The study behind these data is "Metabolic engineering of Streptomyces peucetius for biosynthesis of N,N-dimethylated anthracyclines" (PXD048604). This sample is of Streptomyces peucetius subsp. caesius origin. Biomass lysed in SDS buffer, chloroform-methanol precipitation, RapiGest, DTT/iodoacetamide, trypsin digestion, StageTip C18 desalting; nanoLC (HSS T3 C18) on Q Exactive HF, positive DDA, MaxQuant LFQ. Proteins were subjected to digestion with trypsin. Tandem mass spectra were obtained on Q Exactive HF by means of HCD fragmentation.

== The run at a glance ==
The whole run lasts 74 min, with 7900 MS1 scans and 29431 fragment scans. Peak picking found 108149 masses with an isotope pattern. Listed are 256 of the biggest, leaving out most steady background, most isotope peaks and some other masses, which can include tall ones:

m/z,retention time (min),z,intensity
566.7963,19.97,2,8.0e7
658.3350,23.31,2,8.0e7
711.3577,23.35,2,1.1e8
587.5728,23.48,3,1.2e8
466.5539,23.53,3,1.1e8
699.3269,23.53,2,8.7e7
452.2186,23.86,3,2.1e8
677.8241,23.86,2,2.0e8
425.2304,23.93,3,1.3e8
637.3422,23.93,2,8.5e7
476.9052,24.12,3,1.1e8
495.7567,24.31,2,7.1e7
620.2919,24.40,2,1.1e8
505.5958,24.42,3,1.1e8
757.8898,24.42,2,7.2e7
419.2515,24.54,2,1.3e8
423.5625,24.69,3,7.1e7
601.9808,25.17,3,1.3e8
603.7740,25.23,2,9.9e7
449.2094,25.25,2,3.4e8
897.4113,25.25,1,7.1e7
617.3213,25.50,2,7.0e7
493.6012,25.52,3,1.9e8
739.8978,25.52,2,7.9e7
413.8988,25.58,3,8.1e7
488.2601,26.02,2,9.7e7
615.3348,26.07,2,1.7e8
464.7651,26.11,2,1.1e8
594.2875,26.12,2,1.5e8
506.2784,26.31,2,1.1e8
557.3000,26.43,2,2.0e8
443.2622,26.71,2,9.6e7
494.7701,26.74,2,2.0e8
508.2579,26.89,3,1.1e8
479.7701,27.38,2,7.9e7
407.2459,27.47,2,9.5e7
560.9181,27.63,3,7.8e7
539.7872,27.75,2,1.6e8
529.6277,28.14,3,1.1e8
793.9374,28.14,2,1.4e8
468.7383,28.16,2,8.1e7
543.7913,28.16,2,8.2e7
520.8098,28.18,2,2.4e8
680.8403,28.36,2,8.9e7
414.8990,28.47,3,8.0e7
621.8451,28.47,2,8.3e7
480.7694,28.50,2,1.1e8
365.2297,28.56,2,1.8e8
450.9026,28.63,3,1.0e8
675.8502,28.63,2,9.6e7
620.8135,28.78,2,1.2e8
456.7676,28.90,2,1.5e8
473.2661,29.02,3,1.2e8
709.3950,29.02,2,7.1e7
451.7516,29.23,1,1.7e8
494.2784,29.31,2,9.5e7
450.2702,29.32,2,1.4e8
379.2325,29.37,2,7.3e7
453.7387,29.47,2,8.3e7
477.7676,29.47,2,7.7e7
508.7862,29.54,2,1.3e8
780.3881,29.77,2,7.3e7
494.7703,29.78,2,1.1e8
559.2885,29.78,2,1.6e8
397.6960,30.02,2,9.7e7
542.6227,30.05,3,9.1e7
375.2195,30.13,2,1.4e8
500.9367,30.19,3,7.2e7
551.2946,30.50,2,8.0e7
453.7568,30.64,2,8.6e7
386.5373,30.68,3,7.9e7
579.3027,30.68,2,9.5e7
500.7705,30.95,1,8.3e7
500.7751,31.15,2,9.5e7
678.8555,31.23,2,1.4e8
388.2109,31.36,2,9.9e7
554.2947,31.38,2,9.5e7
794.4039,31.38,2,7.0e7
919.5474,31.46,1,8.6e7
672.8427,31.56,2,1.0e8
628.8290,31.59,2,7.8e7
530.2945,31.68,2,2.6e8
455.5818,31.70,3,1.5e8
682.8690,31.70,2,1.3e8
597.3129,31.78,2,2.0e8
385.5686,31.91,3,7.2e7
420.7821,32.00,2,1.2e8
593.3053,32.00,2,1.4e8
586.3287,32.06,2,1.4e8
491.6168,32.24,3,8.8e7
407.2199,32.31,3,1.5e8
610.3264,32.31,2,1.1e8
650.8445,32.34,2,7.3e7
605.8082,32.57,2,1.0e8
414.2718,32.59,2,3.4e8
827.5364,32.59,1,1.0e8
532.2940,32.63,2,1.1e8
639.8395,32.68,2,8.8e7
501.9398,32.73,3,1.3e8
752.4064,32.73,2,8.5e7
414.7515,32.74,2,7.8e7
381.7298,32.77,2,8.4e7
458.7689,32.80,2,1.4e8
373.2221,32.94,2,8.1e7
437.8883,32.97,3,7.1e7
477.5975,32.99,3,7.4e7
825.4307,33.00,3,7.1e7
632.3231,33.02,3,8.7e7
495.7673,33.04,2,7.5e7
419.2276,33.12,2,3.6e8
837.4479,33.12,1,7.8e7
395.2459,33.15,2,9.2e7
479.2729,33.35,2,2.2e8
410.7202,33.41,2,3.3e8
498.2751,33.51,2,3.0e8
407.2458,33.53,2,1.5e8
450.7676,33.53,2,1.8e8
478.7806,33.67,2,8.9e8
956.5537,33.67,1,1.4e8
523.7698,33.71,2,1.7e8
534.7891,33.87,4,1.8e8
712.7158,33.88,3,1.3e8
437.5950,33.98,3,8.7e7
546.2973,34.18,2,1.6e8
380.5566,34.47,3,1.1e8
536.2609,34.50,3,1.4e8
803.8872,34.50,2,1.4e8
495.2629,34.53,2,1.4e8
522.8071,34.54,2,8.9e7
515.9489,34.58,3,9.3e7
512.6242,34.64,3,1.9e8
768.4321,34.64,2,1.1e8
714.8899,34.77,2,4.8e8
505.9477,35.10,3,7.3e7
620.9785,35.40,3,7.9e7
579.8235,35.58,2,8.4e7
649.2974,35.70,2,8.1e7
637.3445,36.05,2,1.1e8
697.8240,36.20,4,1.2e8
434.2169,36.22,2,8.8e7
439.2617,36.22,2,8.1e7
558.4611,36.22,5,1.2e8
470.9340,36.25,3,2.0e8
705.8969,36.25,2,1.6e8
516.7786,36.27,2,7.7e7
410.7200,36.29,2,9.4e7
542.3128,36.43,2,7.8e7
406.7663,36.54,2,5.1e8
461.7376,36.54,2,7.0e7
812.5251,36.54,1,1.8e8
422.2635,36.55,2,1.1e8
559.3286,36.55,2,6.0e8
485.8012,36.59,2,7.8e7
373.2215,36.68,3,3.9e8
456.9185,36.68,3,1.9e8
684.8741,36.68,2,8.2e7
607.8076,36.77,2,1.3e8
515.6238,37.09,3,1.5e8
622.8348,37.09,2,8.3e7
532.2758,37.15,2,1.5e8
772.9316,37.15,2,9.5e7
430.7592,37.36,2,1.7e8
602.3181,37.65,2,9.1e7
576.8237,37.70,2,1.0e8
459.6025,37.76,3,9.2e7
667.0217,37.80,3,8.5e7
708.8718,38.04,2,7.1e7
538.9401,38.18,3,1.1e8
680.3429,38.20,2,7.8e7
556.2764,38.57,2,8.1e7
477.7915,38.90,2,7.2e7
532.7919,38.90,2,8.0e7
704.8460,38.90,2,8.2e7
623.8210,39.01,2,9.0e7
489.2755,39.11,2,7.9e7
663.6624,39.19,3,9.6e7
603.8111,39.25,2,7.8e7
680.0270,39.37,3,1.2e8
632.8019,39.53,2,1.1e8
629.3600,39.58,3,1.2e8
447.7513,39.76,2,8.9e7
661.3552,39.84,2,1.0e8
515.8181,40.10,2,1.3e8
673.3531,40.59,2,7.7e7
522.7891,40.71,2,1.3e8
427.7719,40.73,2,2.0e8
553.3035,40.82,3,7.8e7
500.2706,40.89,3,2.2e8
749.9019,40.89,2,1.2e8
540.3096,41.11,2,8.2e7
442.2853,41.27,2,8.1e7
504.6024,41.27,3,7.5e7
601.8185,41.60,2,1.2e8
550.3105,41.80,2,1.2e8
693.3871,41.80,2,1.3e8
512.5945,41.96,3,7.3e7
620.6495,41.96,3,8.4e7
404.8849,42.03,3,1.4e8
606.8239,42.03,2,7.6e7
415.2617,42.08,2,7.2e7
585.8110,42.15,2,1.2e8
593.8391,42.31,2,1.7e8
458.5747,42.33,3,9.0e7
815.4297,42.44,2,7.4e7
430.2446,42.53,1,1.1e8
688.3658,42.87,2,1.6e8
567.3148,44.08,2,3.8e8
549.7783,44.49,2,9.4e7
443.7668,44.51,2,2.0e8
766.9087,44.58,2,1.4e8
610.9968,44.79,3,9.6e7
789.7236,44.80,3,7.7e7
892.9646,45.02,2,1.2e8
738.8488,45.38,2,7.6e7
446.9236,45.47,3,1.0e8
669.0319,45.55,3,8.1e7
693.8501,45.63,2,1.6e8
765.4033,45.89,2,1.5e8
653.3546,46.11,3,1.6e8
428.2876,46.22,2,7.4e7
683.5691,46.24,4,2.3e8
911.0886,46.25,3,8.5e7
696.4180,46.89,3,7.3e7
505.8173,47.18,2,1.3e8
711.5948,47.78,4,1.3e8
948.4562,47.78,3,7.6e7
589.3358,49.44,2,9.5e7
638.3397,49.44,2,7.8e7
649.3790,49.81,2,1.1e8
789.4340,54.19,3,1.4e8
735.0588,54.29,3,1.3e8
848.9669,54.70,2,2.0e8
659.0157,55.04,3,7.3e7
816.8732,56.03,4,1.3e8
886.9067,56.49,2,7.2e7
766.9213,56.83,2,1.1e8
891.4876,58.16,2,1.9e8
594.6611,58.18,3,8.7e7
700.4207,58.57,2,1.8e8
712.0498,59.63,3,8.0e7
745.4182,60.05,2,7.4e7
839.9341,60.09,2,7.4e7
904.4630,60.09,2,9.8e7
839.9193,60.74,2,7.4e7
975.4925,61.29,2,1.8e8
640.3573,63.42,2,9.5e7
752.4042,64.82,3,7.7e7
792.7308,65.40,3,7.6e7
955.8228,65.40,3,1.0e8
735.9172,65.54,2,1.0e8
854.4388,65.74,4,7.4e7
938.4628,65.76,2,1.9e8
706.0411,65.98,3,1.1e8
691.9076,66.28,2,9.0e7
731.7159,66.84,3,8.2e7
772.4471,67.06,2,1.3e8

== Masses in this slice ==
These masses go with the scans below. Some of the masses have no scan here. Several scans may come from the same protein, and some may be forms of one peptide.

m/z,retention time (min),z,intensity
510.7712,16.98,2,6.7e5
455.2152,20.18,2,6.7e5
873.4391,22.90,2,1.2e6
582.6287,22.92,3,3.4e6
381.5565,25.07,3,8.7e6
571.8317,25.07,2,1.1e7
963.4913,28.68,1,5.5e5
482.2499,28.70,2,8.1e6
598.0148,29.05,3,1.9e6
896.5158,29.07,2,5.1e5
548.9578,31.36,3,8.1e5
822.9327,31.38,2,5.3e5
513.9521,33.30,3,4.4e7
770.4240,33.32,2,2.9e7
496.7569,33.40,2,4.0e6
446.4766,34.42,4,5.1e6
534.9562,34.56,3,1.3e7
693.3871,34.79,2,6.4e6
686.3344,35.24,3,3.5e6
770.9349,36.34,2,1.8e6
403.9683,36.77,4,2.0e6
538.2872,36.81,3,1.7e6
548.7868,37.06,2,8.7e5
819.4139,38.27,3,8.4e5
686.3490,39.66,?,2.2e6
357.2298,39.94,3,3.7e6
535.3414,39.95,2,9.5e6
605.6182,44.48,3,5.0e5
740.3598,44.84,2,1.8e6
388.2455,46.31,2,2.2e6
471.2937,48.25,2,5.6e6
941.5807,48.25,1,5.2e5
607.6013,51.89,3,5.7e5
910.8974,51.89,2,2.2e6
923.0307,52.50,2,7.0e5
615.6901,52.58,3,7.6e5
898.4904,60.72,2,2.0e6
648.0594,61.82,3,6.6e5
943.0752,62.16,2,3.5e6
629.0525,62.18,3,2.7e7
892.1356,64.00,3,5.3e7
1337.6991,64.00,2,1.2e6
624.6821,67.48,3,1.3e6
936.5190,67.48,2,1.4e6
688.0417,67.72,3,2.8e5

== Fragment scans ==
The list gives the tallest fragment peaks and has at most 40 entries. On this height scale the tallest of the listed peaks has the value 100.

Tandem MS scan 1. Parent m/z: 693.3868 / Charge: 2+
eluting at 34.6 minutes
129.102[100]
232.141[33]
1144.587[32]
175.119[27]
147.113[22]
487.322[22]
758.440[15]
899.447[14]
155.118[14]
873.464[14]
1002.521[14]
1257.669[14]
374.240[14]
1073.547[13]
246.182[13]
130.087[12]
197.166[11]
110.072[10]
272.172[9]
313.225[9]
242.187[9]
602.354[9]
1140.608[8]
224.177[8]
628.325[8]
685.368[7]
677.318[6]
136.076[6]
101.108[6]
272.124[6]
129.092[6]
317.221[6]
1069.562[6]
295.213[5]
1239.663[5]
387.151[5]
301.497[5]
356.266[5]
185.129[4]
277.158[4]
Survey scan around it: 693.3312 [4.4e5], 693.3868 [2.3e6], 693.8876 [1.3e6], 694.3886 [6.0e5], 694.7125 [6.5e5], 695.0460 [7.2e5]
Candidate peptides: unidentified

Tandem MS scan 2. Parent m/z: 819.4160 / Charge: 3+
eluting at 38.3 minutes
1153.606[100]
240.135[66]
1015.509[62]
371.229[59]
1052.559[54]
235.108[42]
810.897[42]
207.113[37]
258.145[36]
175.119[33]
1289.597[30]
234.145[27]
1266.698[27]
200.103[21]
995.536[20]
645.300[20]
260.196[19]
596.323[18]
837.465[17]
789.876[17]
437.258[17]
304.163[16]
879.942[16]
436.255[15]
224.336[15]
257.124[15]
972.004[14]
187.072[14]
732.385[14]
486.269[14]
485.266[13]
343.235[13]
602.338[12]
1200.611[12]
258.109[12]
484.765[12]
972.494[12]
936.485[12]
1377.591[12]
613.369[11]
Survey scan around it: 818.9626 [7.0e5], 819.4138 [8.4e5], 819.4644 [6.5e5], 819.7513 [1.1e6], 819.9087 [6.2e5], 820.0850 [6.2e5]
Candidate peptides: {"ADAQQAIISTAADGKPADIQAADSK": "good, 90%"}
Protein: Small secreted protein (OGH68_20175, A0ABY6I969)
Annotated peaks:
mz,ion
234.145,y2
732.385,y7
1015.509,y10
1200.611,y12
879.942,y18++
936.485,y19++
972.004,y20++
187.072,b2
258.109,b3

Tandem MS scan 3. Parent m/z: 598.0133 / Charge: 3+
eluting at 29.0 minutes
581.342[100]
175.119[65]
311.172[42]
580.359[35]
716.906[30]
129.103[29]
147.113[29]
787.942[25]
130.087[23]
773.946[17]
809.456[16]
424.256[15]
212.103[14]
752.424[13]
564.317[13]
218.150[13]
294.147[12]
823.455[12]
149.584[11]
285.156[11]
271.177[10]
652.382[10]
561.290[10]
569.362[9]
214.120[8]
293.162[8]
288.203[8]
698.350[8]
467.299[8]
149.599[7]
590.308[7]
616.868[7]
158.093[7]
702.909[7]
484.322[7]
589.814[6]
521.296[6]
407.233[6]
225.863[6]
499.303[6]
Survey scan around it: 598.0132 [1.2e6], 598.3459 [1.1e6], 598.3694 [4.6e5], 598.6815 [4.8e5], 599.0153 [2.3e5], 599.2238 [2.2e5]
Candidate peptides: {"RAGLTPVRPGQVAEAAAK": "good, 90%"}
Annotated peaks:
mz,ion
147.113,y1
218.150,y2
499.303,b5
616.868,b12++
652.382,b13++
716.906,b14++
752.424,b15++
787.942,b16++
823.455,b17++
129.103,y1-H2O
130.087,y1-NH3
271.177,y3-H2O
773.946,y16-H2O++
809.456,y17-H2O++
214.120,int AAA
285.156,int GQV

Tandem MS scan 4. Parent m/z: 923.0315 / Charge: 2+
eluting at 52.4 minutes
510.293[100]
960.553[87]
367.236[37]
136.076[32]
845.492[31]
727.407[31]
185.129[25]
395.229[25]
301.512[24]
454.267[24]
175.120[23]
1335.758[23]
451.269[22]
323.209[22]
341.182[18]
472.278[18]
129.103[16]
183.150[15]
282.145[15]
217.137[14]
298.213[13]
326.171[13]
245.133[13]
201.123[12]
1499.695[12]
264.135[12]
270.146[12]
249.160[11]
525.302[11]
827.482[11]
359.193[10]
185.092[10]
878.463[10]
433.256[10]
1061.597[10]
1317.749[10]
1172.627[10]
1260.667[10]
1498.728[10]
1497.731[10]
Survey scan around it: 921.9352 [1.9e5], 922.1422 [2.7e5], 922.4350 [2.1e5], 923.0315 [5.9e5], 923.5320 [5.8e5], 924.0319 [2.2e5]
Candidate peptides: {"LALSSLAQTPPKQPPSLP": "good, 90%"}
Annotated peaks:
mz,ion
510.293,y5
960.553,y9
1061.597,y10
185.129,b2
298.213,b3
472.278,b5
1335.758,b13
395.229,y4-H2O
845.492,y8-H2O
1172.627,y11-NH3
367.236,b4-H2O
454.267,b5-H2O
1317.749,b13-H2O
185.092,int PS
201.123,int LS
264.135,int PPS-H2O
282.145,int PPS
323.209,int PPK
359.193,int ALSS
451.269,int PPKQ

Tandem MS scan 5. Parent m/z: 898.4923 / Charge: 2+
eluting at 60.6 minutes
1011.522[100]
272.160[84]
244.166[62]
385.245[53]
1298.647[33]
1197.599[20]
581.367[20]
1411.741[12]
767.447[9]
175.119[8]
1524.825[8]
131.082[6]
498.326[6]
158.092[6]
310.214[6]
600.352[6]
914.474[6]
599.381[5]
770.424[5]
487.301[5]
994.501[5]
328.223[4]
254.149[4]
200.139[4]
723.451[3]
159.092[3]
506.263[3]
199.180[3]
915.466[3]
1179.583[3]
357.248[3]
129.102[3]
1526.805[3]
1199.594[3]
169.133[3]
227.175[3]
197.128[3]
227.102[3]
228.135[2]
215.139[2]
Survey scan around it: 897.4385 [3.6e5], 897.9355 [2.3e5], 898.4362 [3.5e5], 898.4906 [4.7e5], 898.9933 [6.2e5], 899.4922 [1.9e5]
Candidate peptides: {"[Carbamidomethyl]-TLLITWPGSGPENVVR": "fair, 70%", "none of these": "speculative, 30%"}
Annotated peaks:
mz,ion
175.119,y1
487.301,y4
770.424,y7
914.474,y9
1011.522,y10
506.263,y10++
1197.599,y11
1298.647,y12
1411.741,y13
1524.825,y14
272.160,b2
385.245,b3
498.326,b4
599.381,b5
158.092,y1-NH3
994.501,y10-NH3
1179.583,y11-H2O
254.149,b2-H2O
581.367,b5-H2O
767.447,b6-H2O
131.082,a1
244.166,a2
357.248,a3
197.128,int IT-H2O
199.180,int LL-CO
215.139,int IT
227.102,int PE
227.175,int LL
310.214,int LIT-H2O
328.223,int LIT
159.092,Imm-W

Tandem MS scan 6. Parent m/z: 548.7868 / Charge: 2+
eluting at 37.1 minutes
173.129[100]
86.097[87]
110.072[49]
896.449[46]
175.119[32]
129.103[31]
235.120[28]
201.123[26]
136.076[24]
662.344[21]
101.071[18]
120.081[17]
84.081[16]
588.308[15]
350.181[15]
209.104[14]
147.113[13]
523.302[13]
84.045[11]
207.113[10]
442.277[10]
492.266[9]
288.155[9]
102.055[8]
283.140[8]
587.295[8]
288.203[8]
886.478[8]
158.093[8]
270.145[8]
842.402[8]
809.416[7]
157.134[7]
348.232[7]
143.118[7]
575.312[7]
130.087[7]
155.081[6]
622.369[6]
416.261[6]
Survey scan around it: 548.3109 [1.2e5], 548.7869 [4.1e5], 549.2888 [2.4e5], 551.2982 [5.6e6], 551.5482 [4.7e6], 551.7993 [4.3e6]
Candidate peptides: {"TVSFSTGELR": "firm, 99%"}
Protein: Secreted protein (OGH68_12475, A0ABY6IHK4)
Annotated peaks:
mz,ion
175.119,y1
288.203,y2
575.312,y5
662.344,y6
809.416,y7
896.449,y8
201.123,b2
288.155,b3
158.093,y1-NH3
270.145,b3-H2O
173.129,a2
84.045,Imm-E-H2O
86.097,Imm-L/I
102.055,Imm-E
120.081,Imm-F

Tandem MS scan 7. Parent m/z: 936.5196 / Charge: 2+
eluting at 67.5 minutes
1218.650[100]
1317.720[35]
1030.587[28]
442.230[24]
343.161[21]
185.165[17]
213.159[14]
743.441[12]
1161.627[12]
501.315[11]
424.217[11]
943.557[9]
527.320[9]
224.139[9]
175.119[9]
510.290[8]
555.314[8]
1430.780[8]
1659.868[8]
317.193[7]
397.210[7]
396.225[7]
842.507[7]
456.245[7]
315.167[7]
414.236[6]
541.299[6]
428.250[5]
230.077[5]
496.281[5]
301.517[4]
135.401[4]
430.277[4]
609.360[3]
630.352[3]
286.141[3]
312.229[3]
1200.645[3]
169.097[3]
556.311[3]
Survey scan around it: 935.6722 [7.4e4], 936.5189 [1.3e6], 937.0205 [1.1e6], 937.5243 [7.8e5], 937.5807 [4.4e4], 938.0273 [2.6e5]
Candidate peptides: {"VLGGDLVGMSTVLEAIAAR": "firm, 99%"}
Protein: Purine nucleoside phosphorylase (OGH68_23010, A0ABY6IAL3)
Annotated peaks:
mz,ion
175.119,y1
317.193,y3
430.277,y4
501.315,y5
630.352,y6
743.441,y7
842.507,y8
943.557,y9
1030.587,y10
1161.627,y11
1218.650,y12
1317.720,y13
1659.868,y17
213.159,b2
442.230,b5
555.314,b6
1200.645,y12-H2O
424.217,b5-H2O
185.165,a2
414.236,a5
527.320,a6
230.077,int GGD
286.141,int GDL
343.161,int LGGD

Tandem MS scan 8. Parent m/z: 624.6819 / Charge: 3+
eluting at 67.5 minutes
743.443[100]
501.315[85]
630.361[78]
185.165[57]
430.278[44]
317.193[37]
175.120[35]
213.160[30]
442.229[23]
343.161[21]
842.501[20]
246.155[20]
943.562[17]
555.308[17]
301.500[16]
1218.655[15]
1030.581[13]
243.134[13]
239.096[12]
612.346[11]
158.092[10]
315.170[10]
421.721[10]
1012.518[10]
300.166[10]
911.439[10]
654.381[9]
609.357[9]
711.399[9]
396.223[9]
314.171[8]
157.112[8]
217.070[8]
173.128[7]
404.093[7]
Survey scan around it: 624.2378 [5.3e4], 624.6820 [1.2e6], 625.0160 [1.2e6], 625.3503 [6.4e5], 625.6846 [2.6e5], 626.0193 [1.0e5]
The same neutral mass as scan 7, in a different charge state and at about the same time. Recurring here: that scan's y4, y5, y6, y7, y8, y9, y10 and y12.
Candidate peptides: {"VLGGDLVGMSTVLEAIAAR": "firm, 99%"}
Protein: Purine nucleoside phosphorylase (OGH68_23010, A0ABY6IAL3)
Annotated peaks:
mz,ion
175.120,y1
246.155,y2
317.193,y3
430.278,y4
501.315,y5
630.361,y6
743.443,y7
842.501,y8
943.562,y9
1030.581,y10
1218.655,y12
213.160,b2
442.229,b5
555.308,b6
654.381,b7
711.399,b8
158.092,y1-NH3
300.166,y3-NH3
612.346,y6-H2O
1012.518,b11-H2O
185.165,a2
243.134,int LE
314.171,int LEA
343.161,int LGGD

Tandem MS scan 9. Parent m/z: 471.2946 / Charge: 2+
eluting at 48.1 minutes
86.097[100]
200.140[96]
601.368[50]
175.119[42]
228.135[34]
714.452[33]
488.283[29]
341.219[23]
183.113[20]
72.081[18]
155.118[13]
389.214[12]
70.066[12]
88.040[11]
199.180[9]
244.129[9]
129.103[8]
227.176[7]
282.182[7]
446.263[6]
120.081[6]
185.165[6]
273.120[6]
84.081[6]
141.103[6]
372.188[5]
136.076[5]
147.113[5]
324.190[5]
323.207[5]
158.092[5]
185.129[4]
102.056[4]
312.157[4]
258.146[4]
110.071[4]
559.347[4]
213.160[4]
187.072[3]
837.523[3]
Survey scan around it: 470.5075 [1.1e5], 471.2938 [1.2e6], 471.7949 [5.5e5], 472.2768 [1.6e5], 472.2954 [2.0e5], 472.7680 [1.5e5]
Candidate peptides: {"NLLLVVDR": "firm, 99%"}
Protein: Large ribosomal subunit protein uL4 (rplD, A0ABY6IA68)
Annotated peaks:
mz,ion
175.119,y1
389.214,y3
488.283,y4
601.368,y5
714.452,y6
228.135,b2
341.219,b3
158.092,y1-NH3
273.120,y2-NH3
372.188,y3-NH3
323.207,b3-H2O
324.190,b3-NH3
200.140,a2
185.165,int LV-CO
199.180,int LL-CO
213.160,int LV
227.176,int LL
72.081,Imm-V
86.097,Imm-L/I
88.040,Imm-D

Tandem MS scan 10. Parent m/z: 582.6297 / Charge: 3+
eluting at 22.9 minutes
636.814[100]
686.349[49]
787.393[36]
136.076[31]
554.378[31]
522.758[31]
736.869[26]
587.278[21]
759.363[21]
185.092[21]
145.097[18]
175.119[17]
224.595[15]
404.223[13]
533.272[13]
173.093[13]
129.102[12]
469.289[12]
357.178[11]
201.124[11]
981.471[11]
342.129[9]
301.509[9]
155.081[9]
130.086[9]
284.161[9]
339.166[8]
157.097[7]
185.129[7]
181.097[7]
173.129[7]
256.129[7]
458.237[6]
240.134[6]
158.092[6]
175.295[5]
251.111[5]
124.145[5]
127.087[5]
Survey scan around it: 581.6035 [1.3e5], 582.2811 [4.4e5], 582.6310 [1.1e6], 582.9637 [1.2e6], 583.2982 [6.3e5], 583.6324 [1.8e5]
Candidate peptides: {"ATTTVVEERPEEGTAR": "firm, 99%"}
Annotated peaks:
mz,ion
175.119,y1
404.223,y4
533.272,y5
759.363,y7
458.237,y8++
522.758,y9++
587.278,y10++
636.814,y11++
686.349,y12++
736.869,y13++
787.393,y14++
173.093,b2
158.092,y1-NH3
155.081,b2-H2O
256.129,b3-H2O
357.178,b4-H2O
145.097,a2
173.129,int TV-CO
201.124,int TV

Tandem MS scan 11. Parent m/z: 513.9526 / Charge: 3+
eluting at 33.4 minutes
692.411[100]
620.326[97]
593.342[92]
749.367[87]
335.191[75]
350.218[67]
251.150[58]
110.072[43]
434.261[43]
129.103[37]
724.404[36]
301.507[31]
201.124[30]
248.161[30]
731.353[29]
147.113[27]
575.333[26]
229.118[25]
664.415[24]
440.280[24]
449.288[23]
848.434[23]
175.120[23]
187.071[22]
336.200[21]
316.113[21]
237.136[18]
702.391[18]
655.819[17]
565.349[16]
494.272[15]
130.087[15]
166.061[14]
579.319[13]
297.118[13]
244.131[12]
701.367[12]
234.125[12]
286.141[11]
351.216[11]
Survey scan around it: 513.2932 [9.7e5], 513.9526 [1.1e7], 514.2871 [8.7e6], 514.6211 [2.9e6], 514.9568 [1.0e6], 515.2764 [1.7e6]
Candidate peptides: {"IHVVSGVVEGEVSTK": "firm, 99%"}
Protein: Large ribosomal subunit protein uL4 (rplD, A0ABY6IA68)
Annotated peaks:
mz,ion
147.113,y1
248.161,y2
335.191,y3
434.261,y4
620.326,y6
749.367,y7
848.434,y8
251.150,b2
350.218,b3
449.288,b4
593.342,b6
692.411,b7
129.103,y1-H2O
130.087,y1-NH3
731.353,y7-H2O
575.333,b6-H2O
565.349,a6
664.415,a7
187.071,int EG
201.124,int VE-CO
229.118,int VE
237.136,int HV
244.131,int VSG
286.141,int VEG
316.113,int EGE
336.200,int HVV
110.072,Imm-H

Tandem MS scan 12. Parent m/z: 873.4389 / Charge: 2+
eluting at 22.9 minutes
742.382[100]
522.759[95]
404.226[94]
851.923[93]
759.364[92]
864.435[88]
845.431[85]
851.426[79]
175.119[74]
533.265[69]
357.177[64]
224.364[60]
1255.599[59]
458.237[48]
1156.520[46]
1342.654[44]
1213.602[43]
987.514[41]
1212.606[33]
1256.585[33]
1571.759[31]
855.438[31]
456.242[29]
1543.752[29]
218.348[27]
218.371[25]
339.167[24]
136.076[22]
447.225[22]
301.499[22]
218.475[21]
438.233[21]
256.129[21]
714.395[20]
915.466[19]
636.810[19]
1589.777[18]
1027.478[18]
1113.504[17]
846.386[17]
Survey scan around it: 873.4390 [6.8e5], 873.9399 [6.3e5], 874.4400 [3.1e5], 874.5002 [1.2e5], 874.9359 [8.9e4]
Same neutral mass as scan 10, in a different charge state and at about the same time. Shared peaks include that scan's y1, y4, y5, y7, y8++, y9++ and y11++.
Candidate peptides: {"ATTTVVEERPEEGTAR": "good, 90%"}
Annotated peaks:
mz,ion
175.119,y1
404.226,y4
533.265,y5
759.364,y7
915.466,y8
458.237,y8++
522.759,y9++
636.810,y11++
987.514,b9
1213.602,b11
1342.654,b12
1571.759,b15
1027.478,y9-NH3
1156.520,y10-NH3
1255.599,y11-NH3
256.129,b3-H2O
357.177,b4-H2O
456.242,b5-H2O
864.435,precursor-H2O++

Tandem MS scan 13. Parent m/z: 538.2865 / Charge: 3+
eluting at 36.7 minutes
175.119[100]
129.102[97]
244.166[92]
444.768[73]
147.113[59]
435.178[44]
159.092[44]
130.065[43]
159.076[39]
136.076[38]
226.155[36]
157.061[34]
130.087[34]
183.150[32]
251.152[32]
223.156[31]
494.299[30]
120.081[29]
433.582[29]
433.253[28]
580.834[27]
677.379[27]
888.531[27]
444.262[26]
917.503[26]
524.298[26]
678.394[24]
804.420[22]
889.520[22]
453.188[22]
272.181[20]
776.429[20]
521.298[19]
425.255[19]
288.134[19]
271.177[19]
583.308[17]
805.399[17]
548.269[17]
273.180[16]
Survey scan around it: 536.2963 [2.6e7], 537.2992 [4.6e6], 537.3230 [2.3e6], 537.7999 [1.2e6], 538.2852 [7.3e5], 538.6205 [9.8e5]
Candidate peptides: {"EWHLVARPHGWPK": "good, 90%"}
Annotated peaks:
mz,ion
147.113,y1
244.166,y2
524.298,y9++
580.834,y10++
453.188,b3
129.102,y1-H2O
130.087,y1-NH3
226.155,y2-H2O
435.178,b3-H2O
583.308,b10-H2O++
288.134,a2
159.092,Imm-W

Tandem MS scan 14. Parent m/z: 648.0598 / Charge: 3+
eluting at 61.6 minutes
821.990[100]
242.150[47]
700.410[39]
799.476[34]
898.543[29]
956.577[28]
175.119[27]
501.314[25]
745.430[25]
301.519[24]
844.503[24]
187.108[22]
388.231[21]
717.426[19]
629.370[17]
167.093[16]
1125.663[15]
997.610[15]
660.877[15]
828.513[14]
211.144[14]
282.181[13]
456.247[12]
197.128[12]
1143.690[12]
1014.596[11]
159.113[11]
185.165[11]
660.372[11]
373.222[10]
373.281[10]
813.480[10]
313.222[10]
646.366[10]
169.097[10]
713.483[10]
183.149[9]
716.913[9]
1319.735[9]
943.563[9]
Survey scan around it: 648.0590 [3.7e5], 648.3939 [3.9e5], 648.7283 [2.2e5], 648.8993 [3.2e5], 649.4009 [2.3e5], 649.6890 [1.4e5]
Candidate peptides: {"VSIPLIH[Carbamidomethyl]QVVVAQLAAAR": "fair, 75%", "none of these": "speculative, 25%"}
Protein: Large ribosomal subunit protein uL4 (rplD, A0ABY6IA68), if the peptide is right
Annotated peaks:
mz,ion
175.119,y1
388.231,y4
501.314,y5
629.370,y6
700.410,y7
799.476,y8
898.543,y9
997.610,y10
1125.663,y11
1319.735,y12
660.372,y12++
716.913,y13++
821.990,y15++
187.108,b2
1143.690,b10
813.480,b15++
169.097,b2-H2O
282.181,b3-H2O
159.113,a2
183.149,int IP-CO
211.144,int IP
242.150,int QL
646.366,int PLIH[Carbamidomethyl]Q
745.430,int PLIH[Carbamidomethyl]QV
660.877,y12++ M+1

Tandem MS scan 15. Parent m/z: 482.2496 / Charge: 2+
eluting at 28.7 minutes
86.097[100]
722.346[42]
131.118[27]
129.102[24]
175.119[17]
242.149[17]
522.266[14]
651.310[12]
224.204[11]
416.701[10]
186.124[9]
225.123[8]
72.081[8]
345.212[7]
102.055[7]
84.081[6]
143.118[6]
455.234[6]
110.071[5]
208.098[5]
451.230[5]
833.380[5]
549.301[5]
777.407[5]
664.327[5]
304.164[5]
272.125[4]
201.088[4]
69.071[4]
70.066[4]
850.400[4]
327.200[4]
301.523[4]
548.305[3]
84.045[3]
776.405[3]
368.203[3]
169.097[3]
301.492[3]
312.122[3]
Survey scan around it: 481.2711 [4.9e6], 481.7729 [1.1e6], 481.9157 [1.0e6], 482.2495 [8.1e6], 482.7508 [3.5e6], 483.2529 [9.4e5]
Candidate peptides: {"IQAEAFER": "firm, 99%"}
Annotated peaks:
mz,ion
175.119,y1
304.164,y2
451.230,y3
522.266,y4
651.310,y5
722.346,y6
850.400,y7
242.149,b2
833.380,y7-NH3
416.701,y7-H2O++
225.123,b2-NH3
201.088,int AE
272.125,int AEA
84.045,Imm-E-H2O
86.097,Imm-L/I
102.055,Imm-E

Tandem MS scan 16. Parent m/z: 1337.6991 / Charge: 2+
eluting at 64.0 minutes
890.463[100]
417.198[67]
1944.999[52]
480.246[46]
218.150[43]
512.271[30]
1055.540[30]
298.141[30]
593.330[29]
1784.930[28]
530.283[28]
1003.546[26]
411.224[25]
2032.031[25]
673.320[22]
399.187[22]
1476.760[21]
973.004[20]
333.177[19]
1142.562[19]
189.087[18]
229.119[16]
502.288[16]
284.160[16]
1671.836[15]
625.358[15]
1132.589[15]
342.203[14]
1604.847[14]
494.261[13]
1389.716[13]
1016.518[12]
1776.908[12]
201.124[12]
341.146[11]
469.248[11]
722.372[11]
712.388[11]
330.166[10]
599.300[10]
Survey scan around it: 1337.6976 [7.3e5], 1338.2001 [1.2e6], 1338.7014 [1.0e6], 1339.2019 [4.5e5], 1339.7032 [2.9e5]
Candidate peptides: {"STIDILSPAGDKSGTVELPAEIFDAK": "firm, 99%"}
Protein: Large ribosomal subunit protein uL4 (rplD, A0ABY6IA68)
Annotated peaks:
mz,ion
218.150,y2
333.177,y3
480.246,y4
593.330,y5
722.372,y6
890.463,y8
1003.546,y9
1132.589,y10
1389.716,y13
1476.760,y14
1604.847,y15
1776.908,y17
1944.999,y19
973.004,y19++
2032.031,y20
1016.518,y20++
189.087,b2
417.198,b4
530.283,b5
1671.836,b17
1784.930,b18
201.124,y2-NH3
284.160,b3-H2O
399.187,b4-H2O
512.271,b5-H2O
625.358,b6-H2O
712.388,b7-H2O
502.288,a5
229.119,int ID
298.141,int PAE
330.166,int TID
341.146,int PAGD
342.203,int IDI
411.224,int ELPA
673.320,int PAEIFD

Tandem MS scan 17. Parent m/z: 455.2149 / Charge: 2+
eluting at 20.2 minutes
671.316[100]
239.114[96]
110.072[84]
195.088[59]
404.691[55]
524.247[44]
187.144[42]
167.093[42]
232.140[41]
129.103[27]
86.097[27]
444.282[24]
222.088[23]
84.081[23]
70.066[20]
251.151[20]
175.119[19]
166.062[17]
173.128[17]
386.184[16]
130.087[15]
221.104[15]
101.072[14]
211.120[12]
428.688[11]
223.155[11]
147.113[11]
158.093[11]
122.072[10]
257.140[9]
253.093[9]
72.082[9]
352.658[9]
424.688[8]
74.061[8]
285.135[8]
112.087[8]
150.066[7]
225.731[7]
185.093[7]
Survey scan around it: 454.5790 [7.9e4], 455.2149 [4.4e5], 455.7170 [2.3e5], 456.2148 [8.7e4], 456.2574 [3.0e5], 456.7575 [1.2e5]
Candidate peptides: {"THFYEGR": "firm, 99%"}
Protein: Purine nucleoside phosphorylase (OGH68_23010, A0ABY6IAL3)
Annotated peaks:
mz,ion
175.119,y1
232.140,y2
524.247,y4
671.316,y5
404.691,y6++
239.114,b2
386.184,b3
158.093,y1-NH3
221.104,b2-H2O
74.061,a1
211.120,a2
257.140,int HF-CO
285.135,int HF
110.072,Imm-H
112.087,Imm-R-NH3

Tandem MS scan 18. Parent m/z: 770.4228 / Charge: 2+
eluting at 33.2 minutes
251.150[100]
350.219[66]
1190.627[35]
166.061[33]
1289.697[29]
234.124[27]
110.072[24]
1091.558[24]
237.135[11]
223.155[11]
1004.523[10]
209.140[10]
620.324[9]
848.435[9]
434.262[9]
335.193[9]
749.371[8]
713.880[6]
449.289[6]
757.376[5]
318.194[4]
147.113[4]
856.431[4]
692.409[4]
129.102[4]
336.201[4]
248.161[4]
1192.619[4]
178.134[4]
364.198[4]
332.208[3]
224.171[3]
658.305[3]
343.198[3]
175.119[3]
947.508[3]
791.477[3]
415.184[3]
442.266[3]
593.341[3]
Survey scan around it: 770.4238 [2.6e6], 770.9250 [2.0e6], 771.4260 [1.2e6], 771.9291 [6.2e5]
The same neutral mass as scan 11, in a different charge state and at about the same time. Shared peaks include scan 11's b7, y1, y2, y3, y4, y6, y7 and y8.
Candidate peptides: {"IHVVSGVVEGEVSTK": "firm, 99%"}
Protein: Large ribosomal subunit protein uL4 (rplD, A0ABY6IA68)
Annotated peaks:
mz,ion
147.113,y1
248.161,y2
335.193,y3
434.262,y4
620.324,y6
749.371,y7
848.435,y8
947.508,y9
1004.523,y10
1091.558,y11
1190.627,y12
1289.697,y13
713.880,y14++
251.150,b2
350.219,b3
449.289,b4
593.341,b6
692.409,b7
791.477,b8
129.102,y1-H2O
332.208,b3-H2O
223.155,a2
209.140,int HV-CO
237.135,int HV
336.201,int HVV
343.198,int VVSG
415.184,int VEGE
110.072,Imm-H

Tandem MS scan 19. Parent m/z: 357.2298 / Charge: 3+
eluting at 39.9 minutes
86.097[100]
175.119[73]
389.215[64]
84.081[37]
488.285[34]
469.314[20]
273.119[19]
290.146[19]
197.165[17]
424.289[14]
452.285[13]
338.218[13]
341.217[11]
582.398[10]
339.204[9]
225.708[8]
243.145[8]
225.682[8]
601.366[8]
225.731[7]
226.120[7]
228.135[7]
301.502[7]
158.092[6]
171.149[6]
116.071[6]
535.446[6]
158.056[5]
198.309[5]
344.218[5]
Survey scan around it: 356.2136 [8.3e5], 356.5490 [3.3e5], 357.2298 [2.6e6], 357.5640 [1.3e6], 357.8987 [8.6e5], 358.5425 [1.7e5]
Compared with scan 9, the neutral mass is about 128.09 Da heavier. Recurring here: scan 9's y1, y3, y4 and y5. Shifted by that mass: scan 9's b3 to 469.314 (b4 here).
Candidate peptides: {"KNLLLVVDR": "firm, 99%"}
Protein: Large ribosomal subunit protein uL4 (rplD, A0ABY6IA68)
Annotated peaks:
mz,ion
175.119,y1
290.146,y2
389.215,y3
488.285,y4
601.366,y5
243.145,b2
469.314,b4
582.398,b5
158.092,y1-NH3
273.119,y2-NH3
226.120,b2-NH3
338.218,b3-H2O
339.204,b3-NH3
452.285,b4-NH3
228.135,int NL
341.217,int NLL
84.081,Imm-K-NH3
86.097,Imm-L/I

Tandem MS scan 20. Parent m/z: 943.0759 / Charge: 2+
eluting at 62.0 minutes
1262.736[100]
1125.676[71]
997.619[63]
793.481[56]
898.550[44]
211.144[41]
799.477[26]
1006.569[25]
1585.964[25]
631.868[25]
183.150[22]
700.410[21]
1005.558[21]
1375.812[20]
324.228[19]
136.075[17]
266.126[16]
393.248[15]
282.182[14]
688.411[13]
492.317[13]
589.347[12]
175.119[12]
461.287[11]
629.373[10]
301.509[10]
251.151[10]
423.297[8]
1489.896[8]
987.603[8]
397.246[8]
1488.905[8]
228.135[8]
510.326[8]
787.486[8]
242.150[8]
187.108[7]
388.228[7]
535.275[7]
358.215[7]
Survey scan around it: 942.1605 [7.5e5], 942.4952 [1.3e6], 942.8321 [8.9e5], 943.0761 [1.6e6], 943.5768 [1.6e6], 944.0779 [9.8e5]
Candidate peptides: {"VSIPLIHQVVVAQLAAAR": "firm, 99%"}
Protein: Large ribosomal subunit protein uL4 (rplD, A0ABY6IA68)
Annotated peaks:
mz,ion
175.119,y1
388.228,y4
629.373,y6
700.410,y7
799.477,y8
898.550,y9
997.619,y10
1125.676,y11
1262.736,y12
631.868,y12++
1375.812,y13
688.411,y13++
1488.905,y14
1585.964,y15
793.481,y15++
187.108,b2
397.246,b4
510.326,b5
987.603,b9
282.182,b3-H2O
492.317,b5-H2O
183.150,int IP-CO
211.144,int IP
228.135,int QV
242.150,int QL
251.151,int IH
266.126,int HQ
324.228,int IPL
461.287,int PLIH
589.347,int PLIHQ
1489.896,y14 M+1

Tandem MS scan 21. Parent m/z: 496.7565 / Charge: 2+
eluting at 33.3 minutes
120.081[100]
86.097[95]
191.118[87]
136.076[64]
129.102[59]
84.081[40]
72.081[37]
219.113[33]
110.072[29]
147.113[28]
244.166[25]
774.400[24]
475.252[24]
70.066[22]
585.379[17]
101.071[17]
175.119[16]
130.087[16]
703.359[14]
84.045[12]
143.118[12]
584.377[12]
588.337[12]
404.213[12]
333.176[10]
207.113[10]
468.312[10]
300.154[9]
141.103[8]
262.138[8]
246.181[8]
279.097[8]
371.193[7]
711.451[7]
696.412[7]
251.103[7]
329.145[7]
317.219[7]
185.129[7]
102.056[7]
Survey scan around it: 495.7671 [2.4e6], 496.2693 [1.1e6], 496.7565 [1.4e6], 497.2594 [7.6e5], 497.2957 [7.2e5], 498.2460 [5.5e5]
Candidate peptides: {"AFADIAAADK": "firm, 99%"}
Protein: Small secreted protein (OGH68_20175, A0ABY6I969)
Annotated peaks:
mz,ion
147.113,y1
262.138,y2
333.176,y3
404.213,y4
475.252,y5
588.337,y6
703.359,y7
774.400,y8
219.113,b2
129.102,y1-H2O
130.087,y1-NH3
191.118,a2
185.129,int IA
300.154,int ADI
329.145,int AAAD
371.193,int ADIA
84.081,Imm-K-NH3
86.097,Imm-L/I
120.081,Imm-F

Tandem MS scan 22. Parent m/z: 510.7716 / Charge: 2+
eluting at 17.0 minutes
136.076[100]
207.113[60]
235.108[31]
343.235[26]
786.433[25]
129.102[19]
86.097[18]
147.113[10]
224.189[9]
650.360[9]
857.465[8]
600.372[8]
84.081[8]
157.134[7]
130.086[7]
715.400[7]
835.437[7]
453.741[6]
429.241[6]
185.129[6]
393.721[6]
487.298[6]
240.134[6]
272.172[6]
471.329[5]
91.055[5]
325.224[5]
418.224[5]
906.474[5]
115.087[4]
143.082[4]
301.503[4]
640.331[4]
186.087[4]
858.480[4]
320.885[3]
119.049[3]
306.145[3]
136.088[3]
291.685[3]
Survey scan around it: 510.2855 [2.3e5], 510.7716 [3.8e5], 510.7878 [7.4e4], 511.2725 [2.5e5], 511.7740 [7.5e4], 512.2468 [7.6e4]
Candidate peptides: {"YAADEKPVK": "firm, 99%"}
Annotated peaks:
mz,ion
147.113,y1
343.235,y3
471.329,y4
600.372,y5
715.400,y6
786.433,y7
393.721,y7++
429.241,y8++
235.108,b2
306.145,b3
129.102,y1-H2O
130.086,y1-NH3
325.224,y3-H2O
291.685,y5-H2O++
207.113,a2
115.087,int AA-CO
143.082,int AA
84.081,Imm-K-NH3
136.076,Imm-Y

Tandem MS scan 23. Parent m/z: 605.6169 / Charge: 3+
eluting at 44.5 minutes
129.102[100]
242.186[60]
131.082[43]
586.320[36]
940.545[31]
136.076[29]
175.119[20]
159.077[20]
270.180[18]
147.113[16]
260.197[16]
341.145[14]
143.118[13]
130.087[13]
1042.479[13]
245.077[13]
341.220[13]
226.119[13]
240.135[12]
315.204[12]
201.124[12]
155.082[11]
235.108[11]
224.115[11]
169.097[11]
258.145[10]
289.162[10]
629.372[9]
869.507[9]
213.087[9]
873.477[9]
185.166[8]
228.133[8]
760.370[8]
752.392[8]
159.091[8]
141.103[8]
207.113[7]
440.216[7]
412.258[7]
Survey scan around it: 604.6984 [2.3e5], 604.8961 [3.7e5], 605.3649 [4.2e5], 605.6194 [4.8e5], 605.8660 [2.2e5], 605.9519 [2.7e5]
Candidate peptides: {"SAEDLEKYETEMELK": "good, 90%"}
Protein: DUF2469 domain-containing protein (OGH68_26585, A0ABY6IFJ3)
Annotated peaks:
mz,ion
147.113,y1
260.197,y2
1042.479,y8
159.077,b2
129.102,y1-H2O
130.087,y1-NH3
242.186,y2-H2O
131.082,a2
136.076,Imm-Y

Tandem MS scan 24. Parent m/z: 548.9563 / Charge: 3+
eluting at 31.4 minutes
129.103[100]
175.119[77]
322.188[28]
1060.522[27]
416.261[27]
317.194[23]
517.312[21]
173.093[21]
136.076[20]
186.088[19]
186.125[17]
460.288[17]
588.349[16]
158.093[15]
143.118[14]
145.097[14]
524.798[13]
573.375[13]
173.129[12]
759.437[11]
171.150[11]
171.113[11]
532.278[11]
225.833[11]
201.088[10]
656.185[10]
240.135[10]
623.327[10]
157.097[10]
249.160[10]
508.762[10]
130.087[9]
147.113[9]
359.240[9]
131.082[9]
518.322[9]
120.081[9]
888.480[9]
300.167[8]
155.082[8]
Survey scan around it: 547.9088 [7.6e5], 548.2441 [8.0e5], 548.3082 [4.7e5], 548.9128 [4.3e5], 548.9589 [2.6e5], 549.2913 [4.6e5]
Candidate peptides: {"GVTAAGKGDEGELTAIR": "firm, 99%"}
Annotated peaks:
mz,ion
175.119,y1
359.240,y3
460.288,y4
573.375,y5
759.437,y7
888.480,y8
1060.522,y10
623.327,y12++
157.097,b2
158.093,y1-NH3
240.135,b3-H2O
129.103,a2
145.097,int TA-CO
155.082,int TA-H2O
173.093,int TA
186.125,int GK

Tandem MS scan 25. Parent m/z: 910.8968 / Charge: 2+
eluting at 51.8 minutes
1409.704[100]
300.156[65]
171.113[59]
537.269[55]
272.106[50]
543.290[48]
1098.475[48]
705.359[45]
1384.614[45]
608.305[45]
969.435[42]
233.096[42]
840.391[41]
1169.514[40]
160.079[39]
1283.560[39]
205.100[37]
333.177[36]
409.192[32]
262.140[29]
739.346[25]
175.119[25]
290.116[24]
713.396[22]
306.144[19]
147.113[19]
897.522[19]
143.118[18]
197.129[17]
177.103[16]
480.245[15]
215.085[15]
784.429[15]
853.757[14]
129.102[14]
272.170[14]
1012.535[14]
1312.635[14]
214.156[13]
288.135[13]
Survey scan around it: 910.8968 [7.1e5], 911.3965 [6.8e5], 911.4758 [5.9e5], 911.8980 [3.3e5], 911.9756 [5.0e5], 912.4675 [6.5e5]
Candidate peptides: {"MTGFTNAEETMAGFADK": "firm, 99%"}
Annotated peaks:
mz,ion
147.113,y1
262.140,y2
333.177,y3
480.245,y4
537.269,y5
608.305,y6
739.346,y7
840.391,y8
969.435,y9
1098.475,y10
1169.514,y11
1283.560,y12
1384.614,y13
233.096,b2
290.116,b3
129.102,y1-H2O
215.085,b2-H2O
272.106,b3-H2O
205.100,a2
288.135,int TGF-H2O
306.144,int TGF

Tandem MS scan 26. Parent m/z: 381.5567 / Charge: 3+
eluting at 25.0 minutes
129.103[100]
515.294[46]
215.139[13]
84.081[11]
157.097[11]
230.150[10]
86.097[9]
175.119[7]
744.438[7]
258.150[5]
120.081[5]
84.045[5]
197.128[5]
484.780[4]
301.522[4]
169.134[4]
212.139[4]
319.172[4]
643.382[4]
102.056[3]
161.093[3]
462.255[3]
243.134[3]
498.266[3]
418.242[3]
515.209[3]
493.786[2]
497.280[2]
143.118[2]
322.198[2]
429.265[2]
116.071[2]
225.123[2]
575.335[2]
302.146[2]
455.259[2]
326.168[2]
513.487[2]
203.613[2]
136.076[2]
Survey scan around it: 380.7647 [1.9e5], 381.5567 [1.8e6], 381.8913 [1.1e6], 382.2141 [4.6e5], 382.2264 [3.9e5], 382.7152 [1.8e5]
Candidate peptides: {"GVELTKPVGSR": "firm, 99%"}
Annotated peaks:
mz,ion
175.119,y1
319.172,y3
418.242,y4
515.294,y5
258.150,y5++
322.198,y6++
744.438,y7
429.265,y8++
493.786,y9++
157.097,b2
484.780,b10++
302.146,y3-NH3
497.280,y5-H2O
498.266,y5-NH3
129.103,a2
169.134,int PV-CO
197.128,int PV
212.139,int TK-H2O
215.139,int LT
225.123,int EL-H2O
230.150,int TK
243.134,int EL
84.045,Imm-E-H2O
84.081,Imm-K-NH3
86.097,Imm-L/I
102.056,Imm-E

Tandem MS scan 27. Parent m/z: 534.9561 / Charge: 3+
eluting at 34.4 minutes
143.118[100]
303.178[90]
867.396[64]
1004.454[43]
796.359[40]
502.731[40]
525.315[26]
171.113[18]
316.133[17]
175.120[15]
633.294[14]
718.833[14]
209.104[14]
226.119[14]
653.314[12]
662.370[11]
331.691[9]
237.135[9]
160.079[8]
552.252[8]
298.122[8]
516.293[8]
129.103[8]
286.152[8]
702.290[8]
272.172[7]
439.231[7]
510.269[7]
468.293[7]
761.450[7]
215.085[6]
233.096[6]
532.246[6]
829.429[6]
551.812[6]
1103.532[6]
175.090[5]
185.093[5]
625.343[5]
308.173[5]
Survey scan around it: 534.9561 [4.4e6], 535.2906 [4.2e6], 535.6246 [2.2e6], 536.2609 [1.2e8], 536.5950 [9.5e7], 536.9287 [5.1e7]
Candidate peptides: unidentified

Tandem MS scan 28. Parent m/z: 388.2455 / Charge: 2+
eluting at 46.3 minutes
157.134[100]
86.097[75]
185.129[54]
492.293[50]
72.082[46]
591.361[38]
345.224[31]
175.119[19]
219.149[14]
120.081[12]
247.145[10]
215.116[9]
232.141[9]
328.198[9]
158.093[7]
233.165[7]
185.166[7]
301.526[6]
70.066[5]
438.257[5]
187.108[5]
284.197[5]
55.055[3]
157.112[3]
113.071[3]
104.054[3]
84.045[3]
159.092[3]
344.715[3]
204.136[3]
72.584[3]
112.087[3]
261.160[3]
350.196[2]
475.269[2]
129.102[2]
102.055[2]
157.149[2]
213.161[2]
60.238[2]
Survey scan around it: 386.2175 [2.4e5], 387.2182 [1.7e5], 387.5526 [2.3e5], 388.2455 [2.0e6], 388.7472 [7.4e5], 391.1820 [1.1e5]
Candidate peptides: {"ALVFLGR": "firm, 99%"}
Protein: Purine nucleoside phosphorylase (OGH68_23010, A0ABY6IAL3)
Annotated peaks:
mz,ion
175.119,y1
232.141,y2
345.224,y3
492.293,y4
591.361,y5
185.129,b2
284.197,b3
158.093,y1-NH3
215.116,y2-NH3
328.198,y3-NH3
475.269,y4-NH3
157.134,a2
185.166,int LV-CO
213.161,int LV
219.149,int VF-CO
233.165,int FL-CO
247.145,int VF
261.160,int FL
72.082,Imm-V
86.097,Imm-L/I
112.087,Imm-R-NH3
120.081,Imm-F

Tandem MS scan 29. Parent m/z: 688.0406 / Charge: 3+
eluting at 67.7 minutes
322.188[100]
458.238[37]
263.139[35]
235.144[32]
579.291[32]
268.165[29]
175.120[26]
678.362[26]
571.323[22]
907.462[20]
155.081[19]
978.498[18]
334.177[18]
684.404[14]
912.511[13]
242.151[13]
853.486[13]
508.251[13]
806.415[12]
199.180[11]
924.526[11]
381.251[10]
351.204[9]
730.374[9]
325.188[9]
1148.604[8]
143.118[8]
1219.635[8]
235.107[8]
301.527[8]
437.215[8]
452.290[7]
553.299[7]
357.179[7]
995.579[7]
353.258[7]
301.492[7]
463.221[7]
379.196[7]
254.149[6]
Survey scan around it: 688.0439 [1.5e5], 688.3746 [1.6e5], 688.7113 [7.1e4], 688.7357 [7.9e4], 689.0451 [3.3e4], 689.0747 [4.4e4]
Candidate peptides: unknown

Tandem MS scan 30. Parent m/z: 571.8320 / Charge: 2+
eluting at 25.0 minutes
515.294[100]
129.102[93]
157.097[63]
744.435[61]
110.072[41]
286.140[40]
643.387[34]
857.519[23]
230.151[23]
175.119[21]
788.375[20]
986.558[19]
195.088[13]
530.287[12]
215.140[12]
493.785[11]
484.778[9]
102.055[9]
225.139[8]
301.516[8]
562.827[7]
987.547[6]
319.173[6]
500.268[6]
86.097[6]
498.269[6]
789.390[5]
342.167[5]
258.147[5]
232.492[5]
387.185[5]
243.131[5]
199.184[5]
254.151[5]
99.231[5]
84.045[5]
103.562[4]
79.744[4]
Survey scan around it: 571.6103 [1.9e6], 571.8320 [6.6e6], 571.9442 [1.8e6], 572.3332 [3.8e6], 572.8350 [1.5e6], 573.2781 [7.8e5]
The same neutral mass as scan 26, in a different charge state and at about the same time. Shared peaks include scan 26's b2, b10++, y1, y3, y5, y5++, y7 and y9++.
Candidate peptides: {"GVELTKPVGSR": "firm, 99%"}
Annotated peaks:
mz,ion
175.119,y1
319.173,y3
515.294,y5
258.147,y5++
643.387,y6
744.435,y7
857.519,y8
986.558,y9
493.785,y9++
157.097,b2
286.140,b3
500.268,b5
484.778,b10++
498.269,y5-NH3
129.102,a2
562.827,precursor-H2O++
215.140,int LT
230.151,int TK
254.151,int PVG
84.045,Imm-E-H2O
86.097,Imm-L/I
102.055,Imm-E

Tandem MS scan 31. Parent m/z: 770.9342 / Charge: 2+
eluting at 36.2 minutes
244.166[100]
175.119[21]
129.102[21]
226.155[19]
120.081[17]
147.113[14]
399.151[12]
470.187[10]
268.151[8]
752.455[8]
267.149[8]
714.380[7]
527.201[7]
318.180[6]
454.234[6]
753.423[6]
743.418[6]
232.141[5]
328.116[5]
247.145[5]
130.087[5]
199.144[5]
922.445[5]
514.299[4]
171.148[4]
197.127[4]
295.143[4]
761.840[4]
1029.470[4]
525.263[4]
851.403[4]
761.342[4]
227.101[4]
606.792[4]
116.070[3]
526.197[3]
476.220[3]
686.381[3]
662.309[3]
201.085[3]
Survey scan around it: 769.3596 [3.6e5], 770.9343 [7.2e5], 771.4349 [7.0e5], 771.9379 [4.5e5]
Candidate peptides: {"VVFTGREPALGPAAR": "tentative, 60%", "none of these": "tentative, 40%"}
Annotated peaks:
mz,ion
175.119,y1
752.455,y8
199.144,b2
454.234,y5-NH3
171.148,a2
120.081,Imm-F

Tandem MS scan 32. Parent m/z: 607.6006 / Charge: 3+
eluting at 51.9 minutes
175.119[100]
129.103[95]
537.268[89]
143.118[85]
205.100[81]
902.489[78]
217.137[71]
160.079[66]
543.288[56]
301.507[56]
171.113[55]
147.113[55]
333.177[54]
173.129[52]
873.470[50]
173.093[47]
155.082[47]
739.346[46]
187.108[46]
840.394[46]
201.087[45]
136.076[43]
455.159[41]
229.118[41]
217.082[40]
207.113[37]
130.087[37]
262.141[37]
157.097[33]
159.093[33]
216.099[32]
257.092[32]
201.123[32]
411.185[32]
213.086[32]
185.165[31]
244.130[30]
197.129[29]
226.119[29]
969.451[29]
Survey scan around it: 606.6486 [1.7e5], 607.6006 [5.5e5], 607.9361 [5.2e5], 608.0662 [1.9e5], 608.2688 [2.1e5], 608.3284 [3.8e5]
Same neutral mass as scan 25, in a different charge state and at about the same time. Shared peaks include that scan's y1, y2, y3, y5, y7 and y8.
Candidate peptides: {"MTGFTNAEETMAGFADK": "good, 90%"}
Annotated peaks:
mz,ion
147.113,y1
262.141,y2
333.177,y3
537.268,y5
739.346,y7
840.394,y8
129.103,y1-H2O
130.087,y1-NH3
244.130,y2-H2O
205.100,a2

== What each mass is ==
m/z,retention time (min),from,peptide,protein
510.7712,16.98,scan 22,YAADEKPVK,-
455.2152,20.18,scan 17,THFYEGR,Purine nucleoside phosphorylase (A0ABY6IAL3)
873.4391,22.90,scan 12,ATTTVVEERPEEGTAR,-
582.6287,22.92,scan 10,ATTTVVEERPEEGTAR,-
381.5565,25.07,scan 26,GVELTKPVGSR,-
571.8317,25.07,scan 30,GVELTKPVGSR,-
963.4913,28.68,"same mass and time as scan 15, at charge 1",IQAEAFER,-
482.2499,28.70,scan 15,IQAEAFER,-
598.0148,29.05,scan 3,RAGLTPVRPGQVAEAAAK,-
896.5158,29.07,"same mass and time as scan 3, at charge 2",RAGLTPVRPGQVAEAAAK,-
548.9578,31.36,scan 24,GVTAAGKGDEGELTAIR,-
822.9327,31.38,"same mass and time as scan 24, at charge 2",GVTAAGKGDEGELTAIR,-
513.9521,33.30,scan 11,IHVVSGVVEGEVSTK,rplD
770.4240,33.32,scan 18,IHVVSGVVEGEVSTK,rplD
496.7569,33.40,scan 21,AFADIAAADK,Small secreted protein (A0ABY6I969)
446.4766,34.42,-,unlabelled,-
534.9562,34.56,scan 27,unlabelled,-
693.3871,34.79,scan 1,unlabelled,-
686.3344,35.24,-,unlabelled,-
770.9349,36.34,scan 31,VVFTGREPALGPAAR (uncertain),-
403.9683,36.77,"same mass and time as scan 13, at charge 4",EWHLVARPHGWPK,-
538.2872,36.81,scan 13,EWHLVARPHGWPK,-
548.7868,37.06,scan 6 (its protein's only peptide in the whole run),TVSFSTGELR,Secreted protein (A0ABY6IHK4) (rests on one peptide)
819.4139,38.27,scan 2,ADAQQAIISTAADGKPADIQAADSK,Small secreted protein (A0ABY6I969)
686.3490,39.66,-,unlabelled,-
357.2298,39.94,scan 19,KNLLLVVDR,rplD
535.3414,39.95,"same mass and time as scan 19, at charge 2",KNLLLVVDR,rplD
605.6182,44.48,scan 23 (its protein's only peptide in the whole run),SAEDLEKYETEMELK,DUF2469 domain-containing protein (A0ABY6IFJ3) (rests on one peptide)
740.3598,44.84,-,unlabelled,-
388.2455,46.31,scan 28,ALVFLGR,Purine nucleoside phosphorylase (A0ABY6IAL3)
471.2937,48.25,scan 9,NLLLVVDR,rplD
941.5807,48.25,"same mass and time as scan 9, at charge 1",NLLLVVDR,rplD
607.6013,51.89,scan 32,MTGFTNAEETMAGFADK,-
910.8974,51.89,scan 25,MTGFTNAEETMAGFADK,-
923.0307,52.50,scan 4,LALSSLAQTPPKQPPSLP,-
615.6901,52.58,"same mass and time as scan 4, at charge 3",LALSSLAQTPPKQPPSLP,-
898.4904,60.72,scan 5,[Carbamidomethyl]-TLLITWPGSGPENVVR (uncertain),-
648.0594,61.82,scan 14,VSIPLIH[Carbamidomethyl]QVVVAQLAAAR (uncertain),"rplD, if the peptide is right"
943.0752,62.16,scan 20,VSIPLIHQVVVAQLAAAR,rplD
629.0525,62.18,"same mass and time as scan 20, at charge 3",VSIPLIHQVVVAQLAAAR,rplD
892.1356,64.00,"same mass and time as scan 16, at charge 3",STIDILSPAGDKSGTVELPAEIFDAK,rplD
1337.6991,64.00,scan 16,STIDILSPAGDKSGTVELPAEIFDAK,rplD
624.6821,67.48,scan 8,VLGGDLVGMSTVLEAIAAR,Purine nucleoside phosphorylase (A0ABY6IAL3)
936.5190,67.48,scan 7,VLGGDLVGMSTVLEAIAAR,Purine nucleoside phosphorylase (A0ABY6IAL3)
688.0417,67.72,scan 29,unlabelled,-

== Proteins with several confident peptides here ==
- Scans 2 and 21: 2 peptides of Small secreted protein (OGH68_20175, A0ABY6I969). These scans cover residues 49-83 of its 195 residues.
- Scans 7, 8, 17 and 28: 3 peptides of Purine nucleoside phosphorylase (OGH68_23010, A0ABY6IAL3). These scans cover residues 90-103 and 207-225 of its 276 residues.
- Scans 9, 11, 16, 18, 19 and 20: 5 peptides of Large ribosomal subunit protein uL4 (rplD, A0ABY6IA68). These scans cover residues 2-45, 123-137 and 150-158 of its 216 residues. Scan 14 may belong here too.